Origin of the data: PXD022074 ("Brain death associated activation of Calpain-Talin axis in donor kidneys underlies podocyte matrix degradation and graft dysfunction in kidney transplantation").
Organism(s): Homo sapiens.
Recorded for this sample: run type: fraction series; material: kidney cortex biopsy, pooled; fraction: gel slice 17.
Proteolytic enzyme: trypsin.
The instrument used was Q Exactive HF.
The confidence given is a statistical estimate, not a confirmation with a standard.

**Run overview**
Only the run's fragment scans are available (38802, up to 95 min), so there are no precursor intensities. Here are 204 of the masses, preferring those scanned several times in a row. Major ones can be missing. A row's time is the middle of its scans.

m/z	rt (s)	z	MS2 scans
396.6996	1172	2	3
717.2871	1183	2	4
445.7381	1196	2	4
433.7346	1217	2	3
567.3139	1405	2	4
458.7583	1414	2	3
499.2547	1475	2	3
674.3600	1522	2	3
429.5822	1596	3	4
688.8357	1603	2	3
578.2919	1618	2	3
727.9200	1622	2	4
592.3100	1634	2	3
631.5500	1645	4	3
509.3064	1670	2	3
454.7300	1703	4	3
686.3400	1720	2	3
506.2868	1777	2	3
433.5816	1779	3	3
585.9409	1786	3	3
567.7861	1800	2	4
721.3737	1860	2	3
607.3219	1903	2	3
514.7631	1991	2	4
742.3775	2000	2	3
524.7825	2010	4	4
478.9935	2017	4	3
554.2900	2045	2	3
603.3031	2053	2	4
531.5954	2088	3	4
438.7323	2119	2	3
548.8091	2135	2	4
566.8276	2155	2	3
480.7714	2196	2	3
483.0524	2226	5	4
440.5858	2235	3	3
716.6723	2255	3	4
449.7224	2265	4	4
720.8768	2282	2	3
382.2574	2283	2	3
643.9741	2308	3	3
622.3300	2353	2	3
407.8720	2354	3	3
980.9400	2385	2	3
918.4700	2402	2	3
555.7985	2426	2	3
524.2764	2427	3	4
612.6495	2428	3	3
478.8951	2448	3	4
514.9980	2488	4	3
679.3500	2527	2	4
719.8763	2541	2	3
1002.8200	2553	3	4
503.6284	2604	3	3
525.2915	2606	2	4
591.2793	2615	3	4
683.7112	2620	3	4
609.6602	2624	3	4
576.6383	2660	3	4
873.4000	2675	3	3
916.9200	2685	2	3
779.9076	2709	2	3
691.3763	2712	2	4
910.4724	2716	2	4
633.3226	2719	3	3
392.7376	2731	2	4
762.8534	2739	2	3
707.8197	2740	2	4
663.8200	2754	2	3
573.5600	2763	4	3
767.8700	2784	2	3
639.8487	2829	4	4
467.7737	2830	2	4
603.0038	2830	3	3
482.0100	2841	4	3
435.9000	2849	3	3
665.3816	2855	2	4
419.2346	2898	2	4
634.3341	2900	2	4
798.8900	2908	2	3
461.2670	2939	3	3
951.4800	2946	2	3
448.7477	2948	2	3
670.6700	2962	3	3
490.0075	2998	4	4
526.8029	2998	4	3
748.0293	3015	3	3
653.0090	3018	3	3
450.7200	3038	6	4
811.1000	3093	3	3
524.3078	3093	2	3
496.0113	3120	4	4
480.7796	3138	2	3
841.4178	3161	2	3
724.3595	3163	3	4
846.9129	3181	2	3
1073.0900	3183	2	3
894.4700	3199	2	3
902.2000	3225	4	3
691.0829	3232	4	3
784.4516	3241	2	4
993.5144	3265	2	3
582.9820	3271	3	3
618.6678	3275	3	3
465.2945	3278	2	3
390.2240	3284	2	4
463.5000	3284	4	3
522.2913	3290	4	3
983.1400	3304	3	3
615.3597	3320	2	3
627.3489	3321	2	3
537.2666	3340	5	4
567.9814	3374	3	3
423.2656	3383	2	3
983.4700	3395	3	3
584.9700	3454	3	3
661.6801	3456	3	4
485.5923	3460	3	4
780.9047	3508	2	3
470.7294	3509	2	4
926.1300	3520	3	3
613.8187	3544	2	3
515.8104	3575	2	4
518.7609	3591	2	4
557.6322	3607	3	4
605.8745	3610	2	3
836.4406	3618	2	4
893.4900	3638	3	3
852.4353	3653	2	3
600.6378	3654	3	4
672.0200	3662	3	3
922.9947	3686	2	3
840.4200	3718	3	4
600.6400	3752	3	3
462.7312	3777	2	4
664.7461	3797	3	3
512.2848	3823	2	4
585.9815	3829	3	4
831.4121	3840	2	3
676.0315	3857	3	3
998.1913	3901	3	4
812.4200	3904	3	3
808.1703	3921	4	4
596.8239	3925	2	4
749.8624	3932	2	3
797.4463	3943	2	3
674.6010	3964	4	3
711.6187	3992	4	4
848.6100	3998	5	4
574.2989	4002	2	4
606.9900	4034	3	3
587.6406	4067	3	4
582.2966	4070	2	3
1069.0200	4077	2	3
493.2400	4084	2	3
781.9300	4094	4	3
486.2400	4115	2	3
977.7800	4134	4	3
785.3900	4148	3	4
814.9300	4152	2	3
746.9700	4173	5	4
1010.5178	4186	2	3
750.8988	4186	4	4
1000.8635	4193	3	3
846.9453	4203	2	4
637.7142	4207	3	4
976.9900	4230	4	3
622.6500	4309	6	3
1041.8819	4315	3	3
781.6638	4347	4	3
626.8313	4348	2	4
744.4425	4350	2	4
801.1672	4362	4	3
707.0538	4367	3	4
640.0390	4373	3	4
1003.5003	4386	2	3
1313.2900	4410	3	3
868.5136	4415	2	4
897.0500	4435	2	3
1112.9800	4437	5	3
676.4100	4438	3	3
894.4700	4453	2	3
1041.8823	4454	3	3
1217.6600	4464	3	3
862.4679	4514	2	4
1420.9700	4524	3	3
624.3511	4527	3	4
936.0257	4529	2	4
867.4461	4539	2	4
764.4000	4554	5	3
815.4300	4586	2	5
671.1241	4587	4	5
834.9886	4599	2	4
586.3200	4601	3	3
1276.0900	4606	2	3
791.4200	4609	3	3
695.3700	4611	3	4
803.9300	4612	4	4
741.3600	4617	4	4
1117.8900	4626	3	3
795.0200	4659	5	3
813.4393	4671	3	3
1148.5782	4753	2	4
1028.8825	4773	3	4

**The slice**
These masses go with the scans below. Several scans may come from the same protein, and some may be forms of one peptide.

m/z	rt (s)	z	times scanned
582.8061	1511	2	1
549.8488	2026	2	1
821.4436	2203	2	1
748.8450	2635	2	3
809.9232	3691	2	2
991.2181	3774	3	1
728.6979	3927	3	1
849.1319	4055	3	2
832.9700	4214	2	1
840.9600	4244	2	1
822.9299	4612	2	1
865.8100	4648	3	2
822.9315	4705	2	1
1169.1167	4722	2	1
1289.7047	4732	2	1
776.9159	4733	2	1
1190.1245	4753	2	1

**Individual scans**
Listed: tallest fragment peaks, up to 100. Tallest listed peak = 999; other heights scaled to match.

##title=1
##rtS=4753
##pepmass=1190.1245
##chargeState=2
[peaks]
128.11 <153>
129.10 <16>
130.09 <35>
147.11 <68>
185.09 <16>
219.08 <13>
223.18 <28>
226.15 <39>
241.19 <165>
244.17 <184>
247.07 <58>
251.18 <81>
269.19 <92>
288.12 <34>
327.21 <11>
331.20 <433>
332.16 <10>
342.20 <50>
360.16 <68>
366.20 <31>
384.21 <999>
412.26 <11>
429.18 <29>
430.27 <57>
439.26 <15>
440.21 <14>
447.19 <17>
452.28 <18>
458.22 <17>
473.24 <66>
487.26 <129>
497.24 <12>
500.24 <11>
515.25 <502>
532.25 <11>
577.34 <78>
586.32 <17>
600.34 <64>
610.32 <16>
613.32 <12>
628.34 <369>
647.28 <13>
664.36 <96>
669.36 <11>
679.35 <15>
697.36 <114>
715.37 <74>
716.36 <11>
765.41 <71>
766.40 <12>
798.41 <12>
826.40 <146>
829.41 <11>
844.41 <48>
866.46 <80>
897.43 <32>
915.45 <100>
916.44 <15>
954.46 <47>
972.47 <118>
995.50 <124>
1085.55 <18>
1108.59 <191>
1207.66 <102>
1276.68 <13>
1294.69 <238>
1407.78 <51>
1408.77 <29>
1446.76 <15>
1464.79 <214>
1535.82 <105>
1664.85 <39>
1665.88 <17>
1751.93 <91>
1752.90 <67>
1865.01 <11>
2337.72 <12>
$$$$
Candidates, best first: {"(ac)-LIDMLSEAGLSVIETTSFVSPK": 0.90}
Source protein: Hydroxymethylglutaryl-CoA lyase, mitochondrial (HMGCL, P35914)
Annotated peaks:
- 147.11: y1
- 244.17: y2
- 331.20: y3
- 430.27: y4
- 577.34: y5
- 664.36: y6
- 765.41: y7
- 866.46: y8
- 995.50: y9
- 1108.59: y10
- 1207.66: y11
- 1294.69: y12
- 1407.78: y13
- 1464.79: y14
- 1535.82: y15
- 1664.85: y16
- 1751.93: y17
- 1865.01: y18
- 269.19: b2
- 384.21: b3
- 515.25: b4
- 628.34: b5
- 715.37: b6
- 844.41: b7
- 915.45: b8
- 972.47: b9
- 1085.55: b10
- 129.10: y1-H2O
- 130.09: y1-NH3
- 226.15: y2-H2O
- 412.26: y4-H2O
- 1276.68: y12-H2O
- 251.18: b2-H2O
- 366.20: b3-H2O
- 497.24: b4-H2O
- 610.32: b5-H2O
- 697.36: b6-H2O
- 826.40: b7-H2O
- 897.43: b8-H2O
- 954.46: b9-H2O
- 128.11: a1
- 241.19: a2
- 487.26: a4
- 600.34: a5
- 185.09: SP internal
- 219.08: DM-CO internal
- 247.07: DM internal
- 288.12: SEA internal
- 332.16: MLS internal
- 342.20: VIE internal
- 360.16: IDM internal
- 447.19: DMLS internal
- 473.24: IDML internal

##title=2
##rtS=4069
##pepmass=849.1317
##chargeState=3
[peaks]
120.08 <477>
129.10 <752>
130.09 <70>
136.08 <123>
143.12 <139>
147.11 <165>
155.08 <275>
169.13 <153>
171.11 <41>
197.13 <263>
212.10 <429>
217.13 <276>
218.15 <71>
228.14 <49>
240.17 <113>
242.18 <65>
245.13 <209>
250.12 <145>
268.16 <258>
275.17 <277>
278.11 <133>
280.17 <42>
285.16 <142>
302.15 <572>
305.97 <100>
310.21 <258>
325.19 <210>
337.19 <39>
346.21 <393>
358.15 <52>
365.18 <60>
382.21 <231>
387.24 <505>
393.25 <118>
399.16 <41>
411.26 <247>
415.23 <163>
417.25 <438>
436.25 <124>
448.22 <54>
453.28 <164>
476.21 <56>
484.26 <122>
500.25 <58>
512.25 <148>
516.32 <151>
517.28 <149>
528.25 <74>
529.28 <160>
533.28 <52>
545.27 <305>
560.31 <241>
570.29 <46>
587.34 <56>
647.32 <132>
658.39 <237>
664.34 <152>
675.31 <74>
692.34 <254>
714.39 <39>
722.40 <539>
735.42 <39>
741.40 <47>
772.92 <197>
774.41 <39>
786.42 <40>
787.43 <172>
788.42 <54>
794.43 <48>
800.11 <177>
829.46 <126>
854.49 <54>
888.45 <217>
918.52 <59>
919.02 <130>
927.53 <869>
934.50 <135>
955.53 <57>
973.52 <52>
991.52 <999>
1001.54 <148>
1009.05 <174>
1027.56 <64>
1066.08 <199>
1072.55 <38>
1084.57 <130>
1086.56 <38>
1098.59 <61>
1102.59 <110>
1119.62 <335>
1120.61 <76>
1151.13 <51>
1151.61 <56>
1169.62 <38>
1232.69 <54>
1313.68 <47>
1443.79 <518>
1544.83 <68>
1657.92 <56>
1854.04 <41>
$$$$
Candidates, best first: {"FPGINYPVLTPNLKGFEAAVAAGAK": 0.99}
Source protein: Hydroxymethylglutaryl-CoA lyase, mitochondrial (HMGCL, P35914)
Annotated peaks:
- 147.11: y1
- 218.15: y2
- 275.17: y3
- 346.21: y4
- 417.25: y5
- 516.32: y6
- 587.34: y7
- 658.39: y8
- 787.43: y9
- 934.50: y10
- 991.52: y11
- 1119.62: y12
- 560.31: y12^2+
- 1232.69: y13
- 1443.79: y15
- 722.40: y15^2+
- 1544.83: y16
- 772.92: y16^2+
- 1657.92: y17
- 829.46: y17^2+
- 1854.04: y19
- 927.53: y19^2+
- 1009.05: y20^2+
- 1066.08: y21^2+
- 1151.13: y23^2+
- 800.11: y24^3+
- 245.13: b2
- 302.15: b3
- 415.23: b4
- 529.28: b5
- 692.34: b6
- 888.45: b8
- 1001.54: b9
- 1102.59: b10
- 1313.68: b12
- 129.10: y1-H2O
- 130.09: y1-NH3
- 973.52: y11-H2O
- 918.52: y19-H2O^2+
- 919.02: y19-NH3^2+
- 512.25: b5-NH3
- 675.31: b6-NH3
- 1084.57: b10-H2O
- 217.13: a2
- 387.24: a4
- 664.34: a6
- 143.12: GI-CO internal
- 155.08: PG internal
- 169.13: PV-CO internal
- 171.11: GI internal
- 197.13: PV internal
- 212.10: PN internal
- 228.14: IN internal
- 242.18: LK internal
- 250.12: NY-CO internal
- 268.16: PGI internal
- 278.11: NY internal
- 285.16: GIN internal
- 310.21: PVL internal
- 325.19: PNL internal
- 382.21: PGIN internal
- 411.26: PVLT internal
- 448.22: GINY internal
- 453.28: PNLK internal
- 545.27: PGINY internal
- 120.08: F immonium
- 136.08: Y immonium

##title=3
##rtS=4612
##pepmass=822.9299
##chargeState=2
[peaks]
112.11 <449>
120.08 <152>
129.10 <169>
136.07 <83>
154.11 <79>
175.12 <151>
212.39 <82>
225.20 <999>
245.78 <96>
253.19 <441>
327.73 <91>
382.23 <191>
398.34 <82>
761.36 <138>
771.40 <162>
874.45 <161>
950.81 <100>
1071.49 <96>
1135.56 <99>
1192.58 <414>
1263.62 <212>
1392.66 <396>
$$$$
Candidates, best first: {"(+26)-LLEAGNFIC(cam)QALNR": 0.60}
Source protein: Hydroxymethylglutaryl-CoA lyase, mitochondrial (HMGCL, P35914), if the peptide is right
Annotated peaks:
- 175.12: y1
- 761.36: y6
- 874.45: y7
- 1135.56: y9
- 1192.58: y10
- 1263.62: y11
- 1392.66: y12
- 253.19: b2
- 382.23: b3
- 771.40: b7
- 112.11: a1
- 225.20: a2
- 120.08: F immonium

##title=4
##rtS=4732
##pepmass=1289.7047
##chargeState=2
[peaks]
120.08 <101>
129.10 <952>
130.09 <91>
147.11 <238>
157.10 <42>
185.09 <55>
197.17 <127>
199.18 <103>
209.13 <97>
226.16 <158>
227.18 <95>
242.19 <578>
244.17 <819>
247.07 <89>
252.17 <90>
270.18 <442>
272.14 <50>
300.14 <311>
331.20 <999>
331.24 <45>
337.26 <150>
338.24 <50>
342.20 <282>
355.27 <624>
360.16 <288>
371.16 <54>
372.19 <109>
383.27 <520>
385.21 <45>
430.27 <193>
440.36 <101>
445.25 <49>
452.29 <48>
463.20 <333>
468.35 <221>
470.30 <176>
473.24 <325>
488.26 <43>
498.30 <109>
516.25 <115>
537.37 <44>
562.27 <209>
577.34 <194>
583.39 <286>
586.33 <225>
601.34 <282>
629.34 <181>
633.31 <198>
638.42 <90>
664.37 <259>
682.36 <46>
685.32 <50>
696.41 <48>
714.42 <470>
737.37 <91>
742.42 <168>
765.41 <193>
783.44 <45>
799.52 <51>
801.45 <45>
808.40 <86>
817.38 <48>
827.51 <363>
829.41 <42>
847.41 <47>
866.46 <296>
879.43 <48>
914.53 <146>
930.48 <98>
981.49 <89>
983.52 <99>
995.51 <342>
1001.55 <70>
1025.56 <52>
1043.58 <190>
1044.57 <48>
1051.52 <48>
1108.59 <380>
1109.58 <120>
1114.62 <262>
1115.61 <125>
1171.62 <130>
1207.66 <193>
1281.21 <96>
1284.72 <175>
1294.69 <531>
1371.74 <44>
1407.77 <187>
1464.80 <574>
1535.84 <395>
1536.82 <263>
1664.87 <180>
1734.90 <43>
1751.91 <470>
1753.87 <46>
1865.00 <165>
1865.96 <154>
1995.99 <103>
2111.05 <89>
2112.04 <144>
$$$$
Compared with scan 1, the neutral mass is about 199.16 Da heavier. The peaks in common include scan 1's y11, y12, y13, y14, y15, y16, y17 and y18. Moved by the same mass: scan 1's b2 to 468.35 (b4 here), b4 to 714.42 (b6 here), b5 to 827.51 (b7 here), b6 to 914.53 (b8 here), b7 to 1043.58 (b9 here).
Candidates, best first: {"IKLIDMLSEAGLSVIETTSFVSPK": 0.99}
Source protein: Hydroxymethylglutaryl-CoA lyase, mitochondrial (HMGCL, P35914)
Annotated peaks:
- 147.11: y1
- 244.17: y2
- 331.20: y3
- 430.27: y4
- 577.34: y5
- 664.37: y6
- 765.41: y7
- 866.46: y8
- 995.51: y9
- 1108.59: y10
- 1207.66: y11
- 1294.69: y12
- 1407.77: y13
- 1464.80: y14
- 1535.84: y15
- 1664.87: y16
- 1751.91: y17
- 1865.00: y18
- 2111.05: y20
- 242.19: b2
- 355.27: b3
- 468.35: b4
- 583.39: b5
- 714.42: b6
- 827.51: b7
- 914.53: b8
- 1043.58: b9
- 1114.62: b10
- 1284.72: b12
- 1371.74: b13
- 1001.55: b19^2+
- 129.10: y1-H2O
- 130.09: y1-NH3
- 226.16: y2-H2O
- 337.26: b3-H2O
- 338.24: b3-NH3
- 696.41: b6-H2O
- 1025.56: b9-H2O
- 783.44: b15-H2O^2+
- 1115.61: b21-H2O^2+
- 440.36: a4
- 157.10: SP-CO internal
- 185.09: SP internal
- 199.18: LI-CO internal
- 227.18: LI internal
- 247.07: DM internal
- 342.20: LID internal
- 360.16: IDM internal
- 470.30: KLID internal
- 473.24: LIDM internal
- 120.08: F immonium
- 2112.04: y20 iso1

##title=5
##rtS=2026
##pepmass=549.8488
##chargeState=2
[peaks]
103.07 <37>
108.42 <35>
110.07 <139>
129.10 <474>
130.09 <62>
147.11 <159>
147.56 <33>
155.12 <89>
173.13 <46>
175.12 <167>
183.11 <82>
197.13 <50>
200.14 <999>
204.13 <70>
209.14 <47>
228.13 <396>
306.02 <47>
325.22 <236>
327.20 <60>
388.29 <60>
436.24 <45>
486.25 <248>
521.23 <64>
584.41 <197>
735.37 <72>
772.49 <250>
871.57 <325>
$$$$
Candidates, best first: {"NIVSTPVKIK": 0.99}
Source protein: Hydroxymethylglutaryl-CoA lyase, mitochondrial (HMGCL, P35914)
Annotated peaks:
- 147.11: y1
- 388.29: y3
- 584.41: y5
- 772.49: y7
- 228.13: b2
- 327.20: b3
- 129.10: y1-H2O
- 130.09: y1-NH3
- 200.14: a2
- 197.13: PV internal
- 325.22: PVK internal

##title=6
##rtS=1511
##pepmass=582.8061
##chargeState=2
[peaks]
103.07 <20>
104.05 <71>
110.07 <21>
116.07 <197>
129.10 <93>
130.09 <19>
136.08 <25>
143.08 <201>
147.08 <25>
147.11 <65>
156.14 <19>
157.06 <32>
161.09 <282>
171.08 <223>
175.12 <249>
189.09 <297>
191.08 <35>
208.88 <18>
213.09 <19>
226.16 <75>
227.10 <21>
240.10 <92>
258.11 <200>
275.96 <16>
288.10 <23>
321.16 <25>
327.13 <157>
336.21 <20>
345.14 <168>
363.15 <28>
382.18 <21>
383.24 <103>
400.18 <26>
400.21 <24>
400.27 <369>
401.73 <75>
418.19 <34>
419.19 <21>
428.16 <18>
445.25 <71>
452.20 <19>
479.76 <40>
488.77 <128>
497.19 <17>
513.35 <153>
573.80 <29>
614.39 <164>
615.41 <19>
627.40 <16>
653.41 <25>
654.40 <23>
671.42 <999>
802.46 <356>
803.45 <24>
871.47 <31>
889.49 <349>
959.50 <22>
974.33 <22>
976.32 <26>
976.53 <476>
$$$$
Candidates, best first: {"STSSMGTLPKR": 0.99}
Source protein: Hydroxymethylglutaryl-CoA lyase, mitochondrial (HMGCL, P35914)
Annotated peaks:
- 175.12: y1
- 400.27: y3
- 513.35: y4
- 614.39: y5
- 671.42: y6
- 336.21: y6^2+
- 802.46: y7
- 401.73: y7^2+
- 889.49: y8
- 445.25: y8^2+
- 976.53: y9
- 488.77: y9^2+
- 189.09: b2
- 363.15: b4
- 383.24: y3-NH3
- 653.41: y6-H2O
- 654.40: y6-NH3
- 959.50: y9-NH3
- 479.76: y9-H2O^2+
- 171.08: b2-H2O
- 258.11: b3-H2O
- 345.14: b4-H2O
- 161.09: a2
- 573.80: precursor-H2O^2+
- 226.16: PK internal
- 104.05: M immonium

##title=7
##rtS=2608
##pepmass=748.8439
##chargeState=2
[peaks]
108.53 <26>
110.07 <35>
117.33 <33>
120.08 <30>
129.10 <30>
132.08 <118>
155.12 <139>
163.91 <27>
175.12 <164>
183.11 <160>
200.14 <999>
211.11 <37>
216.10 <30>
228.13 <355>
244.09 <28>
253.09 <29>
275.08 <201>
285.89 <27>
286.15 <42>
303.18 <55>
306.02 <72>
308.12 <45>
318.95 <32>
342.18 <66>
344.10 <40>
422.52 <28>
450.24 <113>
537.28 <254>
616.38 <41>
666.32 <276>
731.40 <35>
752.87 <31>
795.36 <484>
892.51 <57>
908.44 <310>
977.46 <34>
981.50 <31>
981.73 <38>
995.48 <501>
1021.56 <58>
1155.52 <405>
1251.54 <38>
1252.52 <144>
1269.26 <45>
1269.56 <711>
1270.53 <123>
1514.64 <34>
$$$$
Candidates, best first: {"NINC(cam)SIEESFQR": 0.99}
Source protein: Hydroxymethylglutaryl-CoA lyase, mitochondrial (HMGCL, P35914)
Annotated peaks:
- 175.12: y1
- 303.18: y2
- 450.24: y3
- 537.28: y4
- 666.32: y5
- 795.36: y6
- 908.44: y7
- 995.48: y8
- 1155.52: y9
- 1269.56: y10
- 228.13: b2
- 342.18: b3
- 286.15: y2-NH3
- 977.46: y8-H2O
- 1251.54: y10-H2O
- 1252.52: y10-NH3
- 211.11: b2-NH3
- 200.14: a2
- 275.08: NC(cam) internal
- 120.08: F immonium

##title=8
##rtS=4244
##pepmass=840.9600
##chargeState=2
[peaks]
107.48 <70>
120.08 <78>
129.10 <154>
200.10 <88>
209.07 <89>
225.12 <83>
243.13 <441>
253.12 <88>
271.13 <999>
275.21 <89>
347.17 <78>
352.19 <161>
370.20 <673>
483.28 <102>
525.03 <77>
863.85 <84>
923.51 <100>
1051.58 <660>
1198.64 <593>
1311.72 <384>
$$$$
Candidates, best first: {"(ac)-EVVIFGAASELFTKK": 0.30}
Source protein: Hydroxymethylglutaryl-CoA lyase, mitochondrial (HMGCL, P35914), if the peptide is right
Annotated peaks:
- 275.21: y2
- 923.51: y8
- 1051.58: y10
- 1198.64: y11
- 1311.72: y12
- 271.13: b2
- 370.20: b3
- 483.28: b4
- 129.10: y1-H2O
- 253.12: b2-H2O
- 352.19: b3-H2O
- 243.13: a2
- 200.10: GAA internal
- 347.17: FGAA internal
- 120.08: F immonium

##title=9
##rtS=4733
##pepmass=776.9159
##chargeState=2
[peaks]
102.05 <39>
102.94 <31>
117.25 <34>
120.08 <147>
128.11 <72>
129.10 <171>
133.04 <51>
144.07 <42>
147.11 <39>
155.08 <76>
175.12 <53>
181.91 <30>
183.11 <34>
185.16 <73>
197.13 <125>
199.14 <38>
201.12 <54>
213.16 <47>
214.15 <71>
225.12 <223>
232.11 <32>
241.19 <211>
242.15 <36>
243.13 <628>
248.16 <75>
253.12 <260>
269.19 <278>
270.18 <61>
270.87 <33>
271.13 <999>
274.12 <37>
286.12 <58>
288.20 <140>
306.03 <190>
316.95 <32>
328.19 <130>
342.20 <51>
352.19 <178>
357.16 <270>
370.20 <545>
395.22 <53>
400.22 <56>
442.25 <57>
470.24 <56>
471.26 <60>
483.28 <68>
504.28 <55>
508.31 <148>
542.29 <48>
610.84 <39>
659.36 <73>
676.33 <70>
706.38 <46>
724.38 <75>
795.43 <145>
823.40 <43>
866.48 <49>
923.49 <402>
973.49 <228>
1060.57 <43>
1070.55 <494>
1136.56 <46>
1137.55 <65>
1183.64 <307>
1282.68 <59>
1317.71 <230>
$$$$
Candidates, best first: {"(ac)-EVVIFGAASELFTK": 0.80}
Source protein: Hydroxymethylglutaryl-CoA lyase, mitochondrial (HMGCL, P35914), if the peptide is right
Annotated peaks:
- 147.11: y1
- 248.16: y2
- 395.22: y3
- 508.31: y4
- 724.38: y6
- 795.43: y7
- 866.48: y8
- 923.49: y9
- 1070.55: y10
- 1183.64: y11
- 271.13: b2
- 370.20: b3
- 483.28: b4
- 129.10: y1-H2O
- 706.38: y6-H2O
- 253.12: b2-H2O
- 352.19: b3-H2O
- 144.07: a1
- 243.13: a2
- 342.20: a3
- 185.16: VI-CO internal
- 199.14: VV internal
- 213.16: VI internal
- 102.05: E immonium
- 120.08: F immonium

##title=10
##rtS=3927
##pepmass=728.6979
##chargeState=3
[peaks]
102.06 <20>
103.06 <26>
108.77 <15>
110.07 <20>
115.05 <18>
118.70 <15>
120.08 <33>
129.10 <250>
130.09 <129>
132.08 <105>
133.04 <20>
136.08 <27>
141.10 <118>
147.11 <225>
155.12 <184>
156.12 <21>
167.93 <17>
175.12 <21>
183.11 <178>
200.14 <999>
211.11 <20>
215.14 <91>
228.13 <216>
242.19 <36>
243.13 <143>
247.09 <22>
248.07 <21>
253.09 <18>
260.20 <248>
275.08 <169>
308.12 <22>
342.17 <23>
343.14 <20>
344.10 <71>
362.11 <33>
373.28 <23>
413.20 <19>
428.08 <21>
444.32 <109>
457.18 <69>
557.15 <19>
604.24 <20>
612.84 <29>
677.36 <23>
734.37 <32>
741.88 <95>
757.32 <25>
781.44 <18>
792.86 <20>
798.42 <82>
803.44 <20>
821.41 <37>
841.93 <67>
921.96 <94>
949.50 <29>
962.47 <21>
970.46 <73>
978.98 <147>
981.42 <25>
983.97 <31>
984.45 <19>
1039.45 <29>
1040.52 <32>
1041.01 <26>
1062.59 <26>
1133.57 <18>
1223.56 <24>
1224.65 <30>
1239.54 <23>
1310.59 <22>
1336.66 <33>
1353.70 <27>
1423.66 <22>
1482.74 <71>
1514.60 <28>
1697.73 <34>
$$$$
Against scan 7, the neutral mass is about 687.40 Da heavier. Shared peaks include that scan's b2 and b3. Shifted by that mass: scan 7's y4 to 1224.65 (y10 here), y5 to 1353.70 (y11 here), y6 to 1482.74 (y12 here).
Candidates, best first: {"NINC(cam)SIEESFQRFDAILK": 0.99}
Source protein: Hydroxymethylglutaryl-CoA lyase, mitochondrial (HMGCL, P35914)
Annotated peaks:
- 147.11: y1
- 260.20: y2
- 373.28: y3
- 444.32: y4
- 1224.65: y10
- 612.84: y10^2+
- 1353.70: y11
- 677.36: y11^2+
- 1482.74: y12
- 741.88: y12^2+
- 798.42: y13^2+
- 841.93: y14^2+
- 921.96: y15^2+
- 978.98: y16^2+
- 228.13: b2
- 342.17: b3
- 129.10: y1-H2O
- 130.09: y1-NH3
- 242.19: y2-H2O
- 970.46: y16-NH3^2+
- 211.11: b2-NH3
- 200.14: a2
- 215.14: IE-CO internal
- 243.13: IE internal
- 247.09: NC(cam)-CO internal
- 248.07: C(cam)S internal
- 275.08: NC(cam) internal
- 344.10: NC(cam)S-H2O internal
- 362.11: NC(cam)S internal
- 102.06: E immonium
- 120.08: F immonium
- 133.04: C(cam) immonium

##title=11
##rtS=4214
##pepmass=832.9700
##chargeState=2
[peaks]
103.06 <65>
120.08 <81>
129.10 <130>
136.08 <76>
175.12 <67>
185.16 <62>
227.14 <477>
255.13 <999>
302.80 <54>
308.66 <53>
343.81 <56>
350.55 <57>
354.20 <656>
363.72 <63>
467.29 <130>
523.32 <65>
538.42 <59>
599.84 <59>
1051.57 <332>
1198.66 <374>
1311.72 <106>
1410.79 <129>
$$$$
Candidates, best first: {"(+26)-EVVIFGAASELFTKK": 0.40}
Source protein: Hydroxymethylglutaryl-CoA lyase, mitochondrial (HMGCL, P35914), if the peptide is right
Annotated peaks:
- 523.32: y4
- 1051.57: y10
- 1198.66: y11
- 599.84: y11^2+
- 1311.72: y12
- 1410.79: y13
- 255.13: b2
- 354.20: b3
- 467.29: b4
- 129.10: y1-H2O
- 227.14: a2
- 120.08: F immonium

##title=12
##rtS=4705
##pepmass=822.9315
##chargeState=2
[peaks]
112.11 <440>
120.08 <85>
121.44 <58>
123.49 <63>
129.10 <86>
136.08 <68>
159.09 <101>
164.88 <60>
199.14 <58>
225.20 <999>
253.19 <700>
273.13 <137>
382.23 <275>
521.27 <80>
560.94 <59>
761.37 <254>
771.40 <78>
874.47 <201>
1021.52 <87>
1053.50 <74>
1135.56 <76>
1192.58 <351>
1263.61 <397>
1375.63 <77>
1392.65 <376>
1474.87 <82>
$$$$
Candidates, best first: {"(+26)-LLEAGNFIC(cam)QALNR": 0.60}
Source protein: Hydroxymethylglutaryl-CoA lyase, mitochondrial (HMGCL, P35914), if the peptide is right
Annotated peaks:
- 761.37: y6
- 874.47: y7
- 1021.52: y8
- 1135.56: y9
- 1192.58: y10
- 1263.61: y11
- 1392.65: y12
- 253.19: b2
- 382.23: b3
- 771.40: b7
- 1375.63: y12-NH3
- 112.11: a1
- 225.20: a2
- 120.08: F immonium

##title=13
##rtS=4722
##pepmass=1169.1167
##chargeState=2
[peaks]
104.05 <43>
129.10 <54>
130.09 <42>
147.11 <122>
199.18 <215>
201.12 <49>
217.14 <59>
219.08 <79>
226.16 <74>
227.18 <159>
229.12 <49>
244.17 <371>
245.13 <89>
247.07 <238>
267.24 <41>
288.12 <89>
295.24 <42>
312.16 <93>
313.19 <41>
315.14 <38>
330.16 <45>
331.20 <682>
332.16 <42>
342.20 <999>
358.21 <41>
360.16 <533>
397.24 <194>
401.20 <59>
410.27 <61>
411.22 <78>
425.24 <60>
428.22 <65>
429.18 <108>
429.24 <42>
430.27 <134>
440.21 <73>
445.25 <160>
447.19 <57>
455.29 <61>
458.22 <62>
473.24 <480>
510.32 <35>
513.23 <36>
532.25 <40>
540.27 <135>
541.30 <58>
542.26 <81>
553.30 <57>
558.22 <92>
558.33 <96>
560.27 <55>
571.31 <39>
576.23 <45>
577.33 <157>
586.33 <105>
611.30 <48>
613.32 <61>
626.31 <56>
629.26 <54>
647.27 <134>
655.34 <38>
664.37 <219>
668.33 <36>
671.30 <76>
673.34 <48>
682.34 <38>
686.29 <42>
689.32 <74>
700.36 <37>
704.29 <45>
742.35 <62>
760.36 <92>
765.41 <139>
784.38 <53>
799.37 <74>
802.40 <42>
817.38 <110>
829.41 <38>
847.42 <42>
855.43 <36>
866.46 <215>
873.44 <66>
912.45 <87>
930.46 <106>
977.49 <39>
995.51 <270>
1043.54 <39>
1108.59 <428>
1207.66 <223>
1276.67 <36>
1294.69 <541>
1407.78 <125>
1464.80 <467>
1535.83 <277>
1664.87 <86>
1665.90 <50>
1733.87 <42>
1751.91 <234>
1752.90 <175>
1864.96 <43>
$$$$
Against scan 1, this peptide measures about 42.02 Da lighter. Recurring here: that scan's y10, y11, y12, y13, y14, y15, y16 and y17. Moved by the same mass: scan 1's b2 to 227.18, b3 to 342.20, b4 to 473.24, b5 to 586.33, b7 to 802.40.
Candidates, best first: {"LIDMLSEAGLSVIETTSFVSPK": 0.99}
Source protein: Hydroxymethylglutaryl-CoA lyase, mitochondrial (HMGCL, P35914)
Annotated peaks:
- 147.11: y1
- 244.17: y2
- 331.20: y3
- 430.27: y4
- 577.33: y5
- 664.37: y6
- 765.41: y7
- 866.46: y8
- 995.51: y9
- 1108.59: y10
- 1207.66: y11
- 1294.69: y12
- 1407.78: y13
- 1464.80: y14
- 1535.83: y15
- 1664.87: y16
- 1751.91: y17
- 227.18: b2
- 342.20: b3
- 473.24: b4
- 586.33: b5
- 802.40: b7
- 873.44: b8
- 930.46: b9
- 1043.54: b10
- 129.10: y1-H2O
- 130.09: y1-NH3
- 226.16: y2-H2O
- 313.19: y3-H2O
- 977.49: y9-H2O
- 1276.67: y12-H2O
- 855.43: b8-H2O
- 912.45: b9-H2O
- 199.18: a2
- 445.25: a4
- 558.33: a5
- 201.12: LS internal
- 217.14: ML-CO internal
- 219.08: DM-CO internal
- 229.12: ID internal
- 245.13: ML internal
- 247.07: DM internal
- 288.12: SEA internal
- 312.16: LSE-H2O internal
- 330.16: LSE internal
- 332.16: MLS internal
- 360.16: IDM internal
- 401.20: LSEA internal
- 429.24: SVIE internal
- 447.19: DMLS internal
- 104.05: M immonium

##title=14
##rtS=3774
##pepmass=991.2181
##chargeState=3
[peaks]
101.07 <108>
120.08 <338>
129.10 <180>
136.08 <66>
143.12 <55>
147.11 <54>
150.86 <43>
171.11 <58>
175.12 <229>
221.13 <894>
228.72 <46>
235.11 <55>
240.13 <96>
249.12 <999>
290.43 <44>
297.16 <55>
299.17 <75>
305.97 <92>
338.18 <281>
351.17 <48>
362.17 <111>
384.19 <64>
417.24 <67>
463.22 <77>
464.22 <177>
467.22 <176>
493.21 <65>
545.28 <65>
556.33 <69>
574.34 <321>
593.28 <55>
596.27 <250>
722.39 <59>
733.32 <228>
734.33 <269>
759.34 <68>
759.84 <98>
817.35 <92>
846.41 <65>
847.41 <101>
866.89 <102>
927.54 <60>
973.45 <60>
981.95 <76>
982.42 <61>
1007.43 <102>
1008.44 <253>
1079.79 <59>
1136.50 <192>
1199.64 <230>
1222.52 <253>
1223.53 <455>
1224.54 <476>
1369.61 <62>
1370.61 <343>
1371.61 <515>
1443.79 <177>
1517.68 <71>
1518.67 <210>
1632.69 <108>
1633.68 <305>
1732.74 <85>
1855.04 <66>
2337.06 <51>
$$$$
Compared with scan 2, the neutral mass is about 426.26 Da heavier. Recurring here: that scan's y1, y5, y15, y15^2+ and y19^2+.
Candidates, best first: {"GIQKFPGINYPVLTPNLKGFEAAVAAGAK": 0.90}
Source protein: Hydroxymethylglutaryl-CoA lyase, mitochondrial (HMGCL, P35914)
Annotated peaks:
- 147.11: y1
- 417.24: y5
- 1443.79: y15
- 722.39: y15^2+
- 927.54: y19^2+
- 1199.64: y24^2+
- 171.11: b2
- 299.17: b3
- 574.34: b5
- 129.10: y1-H2O
- 556.33: b5-H2O
- 143.12: a2
- 101.07: Q immonium
- 120.08: F immonium
- 136.08: Y immonium

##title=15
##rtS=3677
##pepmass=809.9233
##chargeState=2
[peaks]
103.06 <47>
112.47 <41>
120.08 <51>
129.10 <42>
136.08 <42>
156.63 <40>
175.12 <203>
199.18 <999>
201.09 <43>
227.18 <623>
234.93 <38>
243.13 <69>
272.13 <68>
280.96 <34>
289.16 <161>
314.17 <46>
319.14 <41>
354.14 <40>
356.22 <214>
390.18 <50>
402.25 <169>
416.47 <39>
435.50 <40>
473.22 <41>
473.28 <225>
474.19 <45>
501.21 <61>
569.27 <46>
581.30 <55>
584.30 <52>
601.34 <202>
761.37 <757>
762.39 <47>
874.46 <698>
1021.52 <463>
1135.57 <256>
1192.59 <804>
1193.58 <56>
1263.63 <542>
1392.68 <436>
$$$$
Candidates, best first: {"LLEAGNFIC(cam)QALNR": 0.99}
Source protein: Hydroxymethylglutaryl-CoA lyase, mitochondrial (HMGCL, P35914)
Annotated peaks:
- 175.12: y1
- 289.16: y2
- 402.25: y3
- 473.28: y4
- 601.34: y5
- 761.37: y6
- 874.46: y7
- 1021.52: y8
- 1135.57: y9
- 1192.59: y10
- 1263.63: y11
- 1392.68: y12
- 227.18: b2
- 356.22: b3
- 272.13: y2-NH3
- 581.30: b6-NH3
- 199.18: a2
- 201.09: EA internal
- 243.13: LE internal
- 314.17: LEA internal
- 390.18: AGNF internal
- 473.22: IC(cam)QA internal
- 120.08: F immonium

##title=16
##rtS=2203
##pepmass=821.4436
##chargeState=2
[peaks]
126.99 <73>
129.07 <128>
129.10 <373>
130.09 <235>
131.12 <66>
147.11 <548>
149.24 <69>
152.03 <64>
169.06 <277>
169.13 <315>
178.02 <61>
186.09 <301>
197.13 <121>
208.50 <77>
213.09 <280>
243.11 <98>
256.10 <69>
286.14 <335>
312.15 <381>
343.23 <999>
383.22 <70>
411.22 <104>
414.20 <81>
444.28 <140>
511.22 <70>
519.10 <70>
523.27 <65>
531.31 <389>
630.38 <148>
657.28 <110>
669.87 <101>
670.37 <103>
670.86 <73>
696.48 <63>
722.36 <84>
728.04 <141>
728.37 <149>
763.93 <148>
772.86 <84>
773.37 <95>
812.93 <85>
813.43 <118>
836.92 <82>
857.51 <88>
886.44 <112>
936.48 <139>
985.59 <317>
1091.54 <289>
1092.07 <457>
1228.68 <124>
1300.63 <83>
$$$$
Candidates, best first: {"DGLQNEKNIVSTPVK": 0.99}
Source protein: Hydroxymethylglutaryl-CoA lyase, mitochondrial (HMGCL, P35914)
Annotated peaks:
- 147.11: y1
- 343.23: y3
- 444.28: y4
- 531.31: y5
- 630.38: y6
- 857.51: y8
- 985.59: y9
- 1228.68: y11
- 763.93: y14^2+
- 286.14: b3
- 414.20: b4
- 657.28: b6
- 129.10: y1-H2O
- 130.09: y1-NH3
- 669.87: y12-H2O^2+
- 670.37: y12-NH3^2+
- 511.22: b5-NH3
- 812.93: precursor-NH3^2+
- 169.13: PV-CO internal
- 197.13: PV internal
- 243.11: QN internal
- 813.43: precursor-NH3^2+ iso1

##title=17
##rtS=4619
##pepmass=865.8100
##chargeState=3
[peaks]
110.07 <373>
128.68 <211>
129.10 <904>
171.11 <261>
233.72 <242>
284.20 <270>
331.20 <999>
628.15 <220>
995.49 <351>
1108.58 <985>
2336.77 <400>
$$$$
Candidates, best first: {"IKLIDM(ox)LSEAGLSVIETTSFVSPK with an M+1 precursor": 0.60}
Source protein: Hydroxymethylglutaryl-CoA lyase, mitochondrial (HMGCL, P35914), if the peptide is right
Annotated peaks:
- 331.20: y3
- 995.49: y9
- 1108.58: y10
- 129.10: y1-H2O
- 171.11: GL internal

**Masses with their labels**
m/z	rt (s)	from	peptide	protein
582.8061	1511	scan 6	STSSMGTLPKR	HMGCL
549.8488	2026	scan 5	NIVSTPVKIK	HMGCL
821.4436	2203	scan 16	DGLQNEKNIVSTPVK	HMGCL
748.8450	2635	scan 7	NINC(cam)SIEESFQR	HMGCL
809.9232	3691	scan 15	LLEAGNFIC(cam)QALNR	HMGCL
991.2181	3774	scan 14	GIQKFPGINYPVLTPNLKGFEAAVAAGAK	HMGCL
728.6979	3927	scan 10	NINC(cam)SIEESFQRFDAILK	HMGCL
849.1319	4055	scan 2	FPGINYPVLTPNLKGFEAAVAAGAK	HMGCL
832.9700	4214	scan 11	(+26)-EVVIFGAASELFTKK (only a guess)	HMGCL, if the peptide is right
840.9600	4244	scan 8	(ac)-EVVIFGAASELFTKK (only a guess)	HMGCL, if the peptide is right
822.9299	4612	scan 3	(+26)-LLEAGNFIC(cam)QALNR (uncertain)	HMGCL, if the peptide is right
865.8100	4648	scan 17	IKLIDM(ox)LSEAGLSVIETTSFVSPK with an M+1 precursor (uncertain)	HMGCL, if the peptide is right
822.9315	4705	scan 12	(+26)-LLEAGNFIC(cam)QALNR (uncertain)	HMGCL, if the peptide is right
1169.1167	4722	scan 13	LIDMLSEAGLSVIETTSFVSPK	HMGCL
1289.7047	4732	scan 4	IKLIDMLSEAGLSVIETTSFVSPK	HMGCL
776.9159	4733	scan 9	(ac)-EVVIFGAASELFTK (uncertain)	HMGCL, if the peptide is right
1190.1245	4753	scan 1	(ac)-LIDMLSEAGLSVIETTSFVSPK	HMGCL

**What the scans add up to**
- Scans 1, 2, 4, 5, 6, 7, 10, 13, 14, 15 and 16: 10 peptides of Hydroxymethylglutaryl-CoA lyase, mitochondrial (HMGCL, P35914). These scans cover residues 22-32, 42-80, 94-122, 138-155 and 299-312 of its 325 residues. Scans 3, 8, 9, 11, 12 and 17 may belong here too.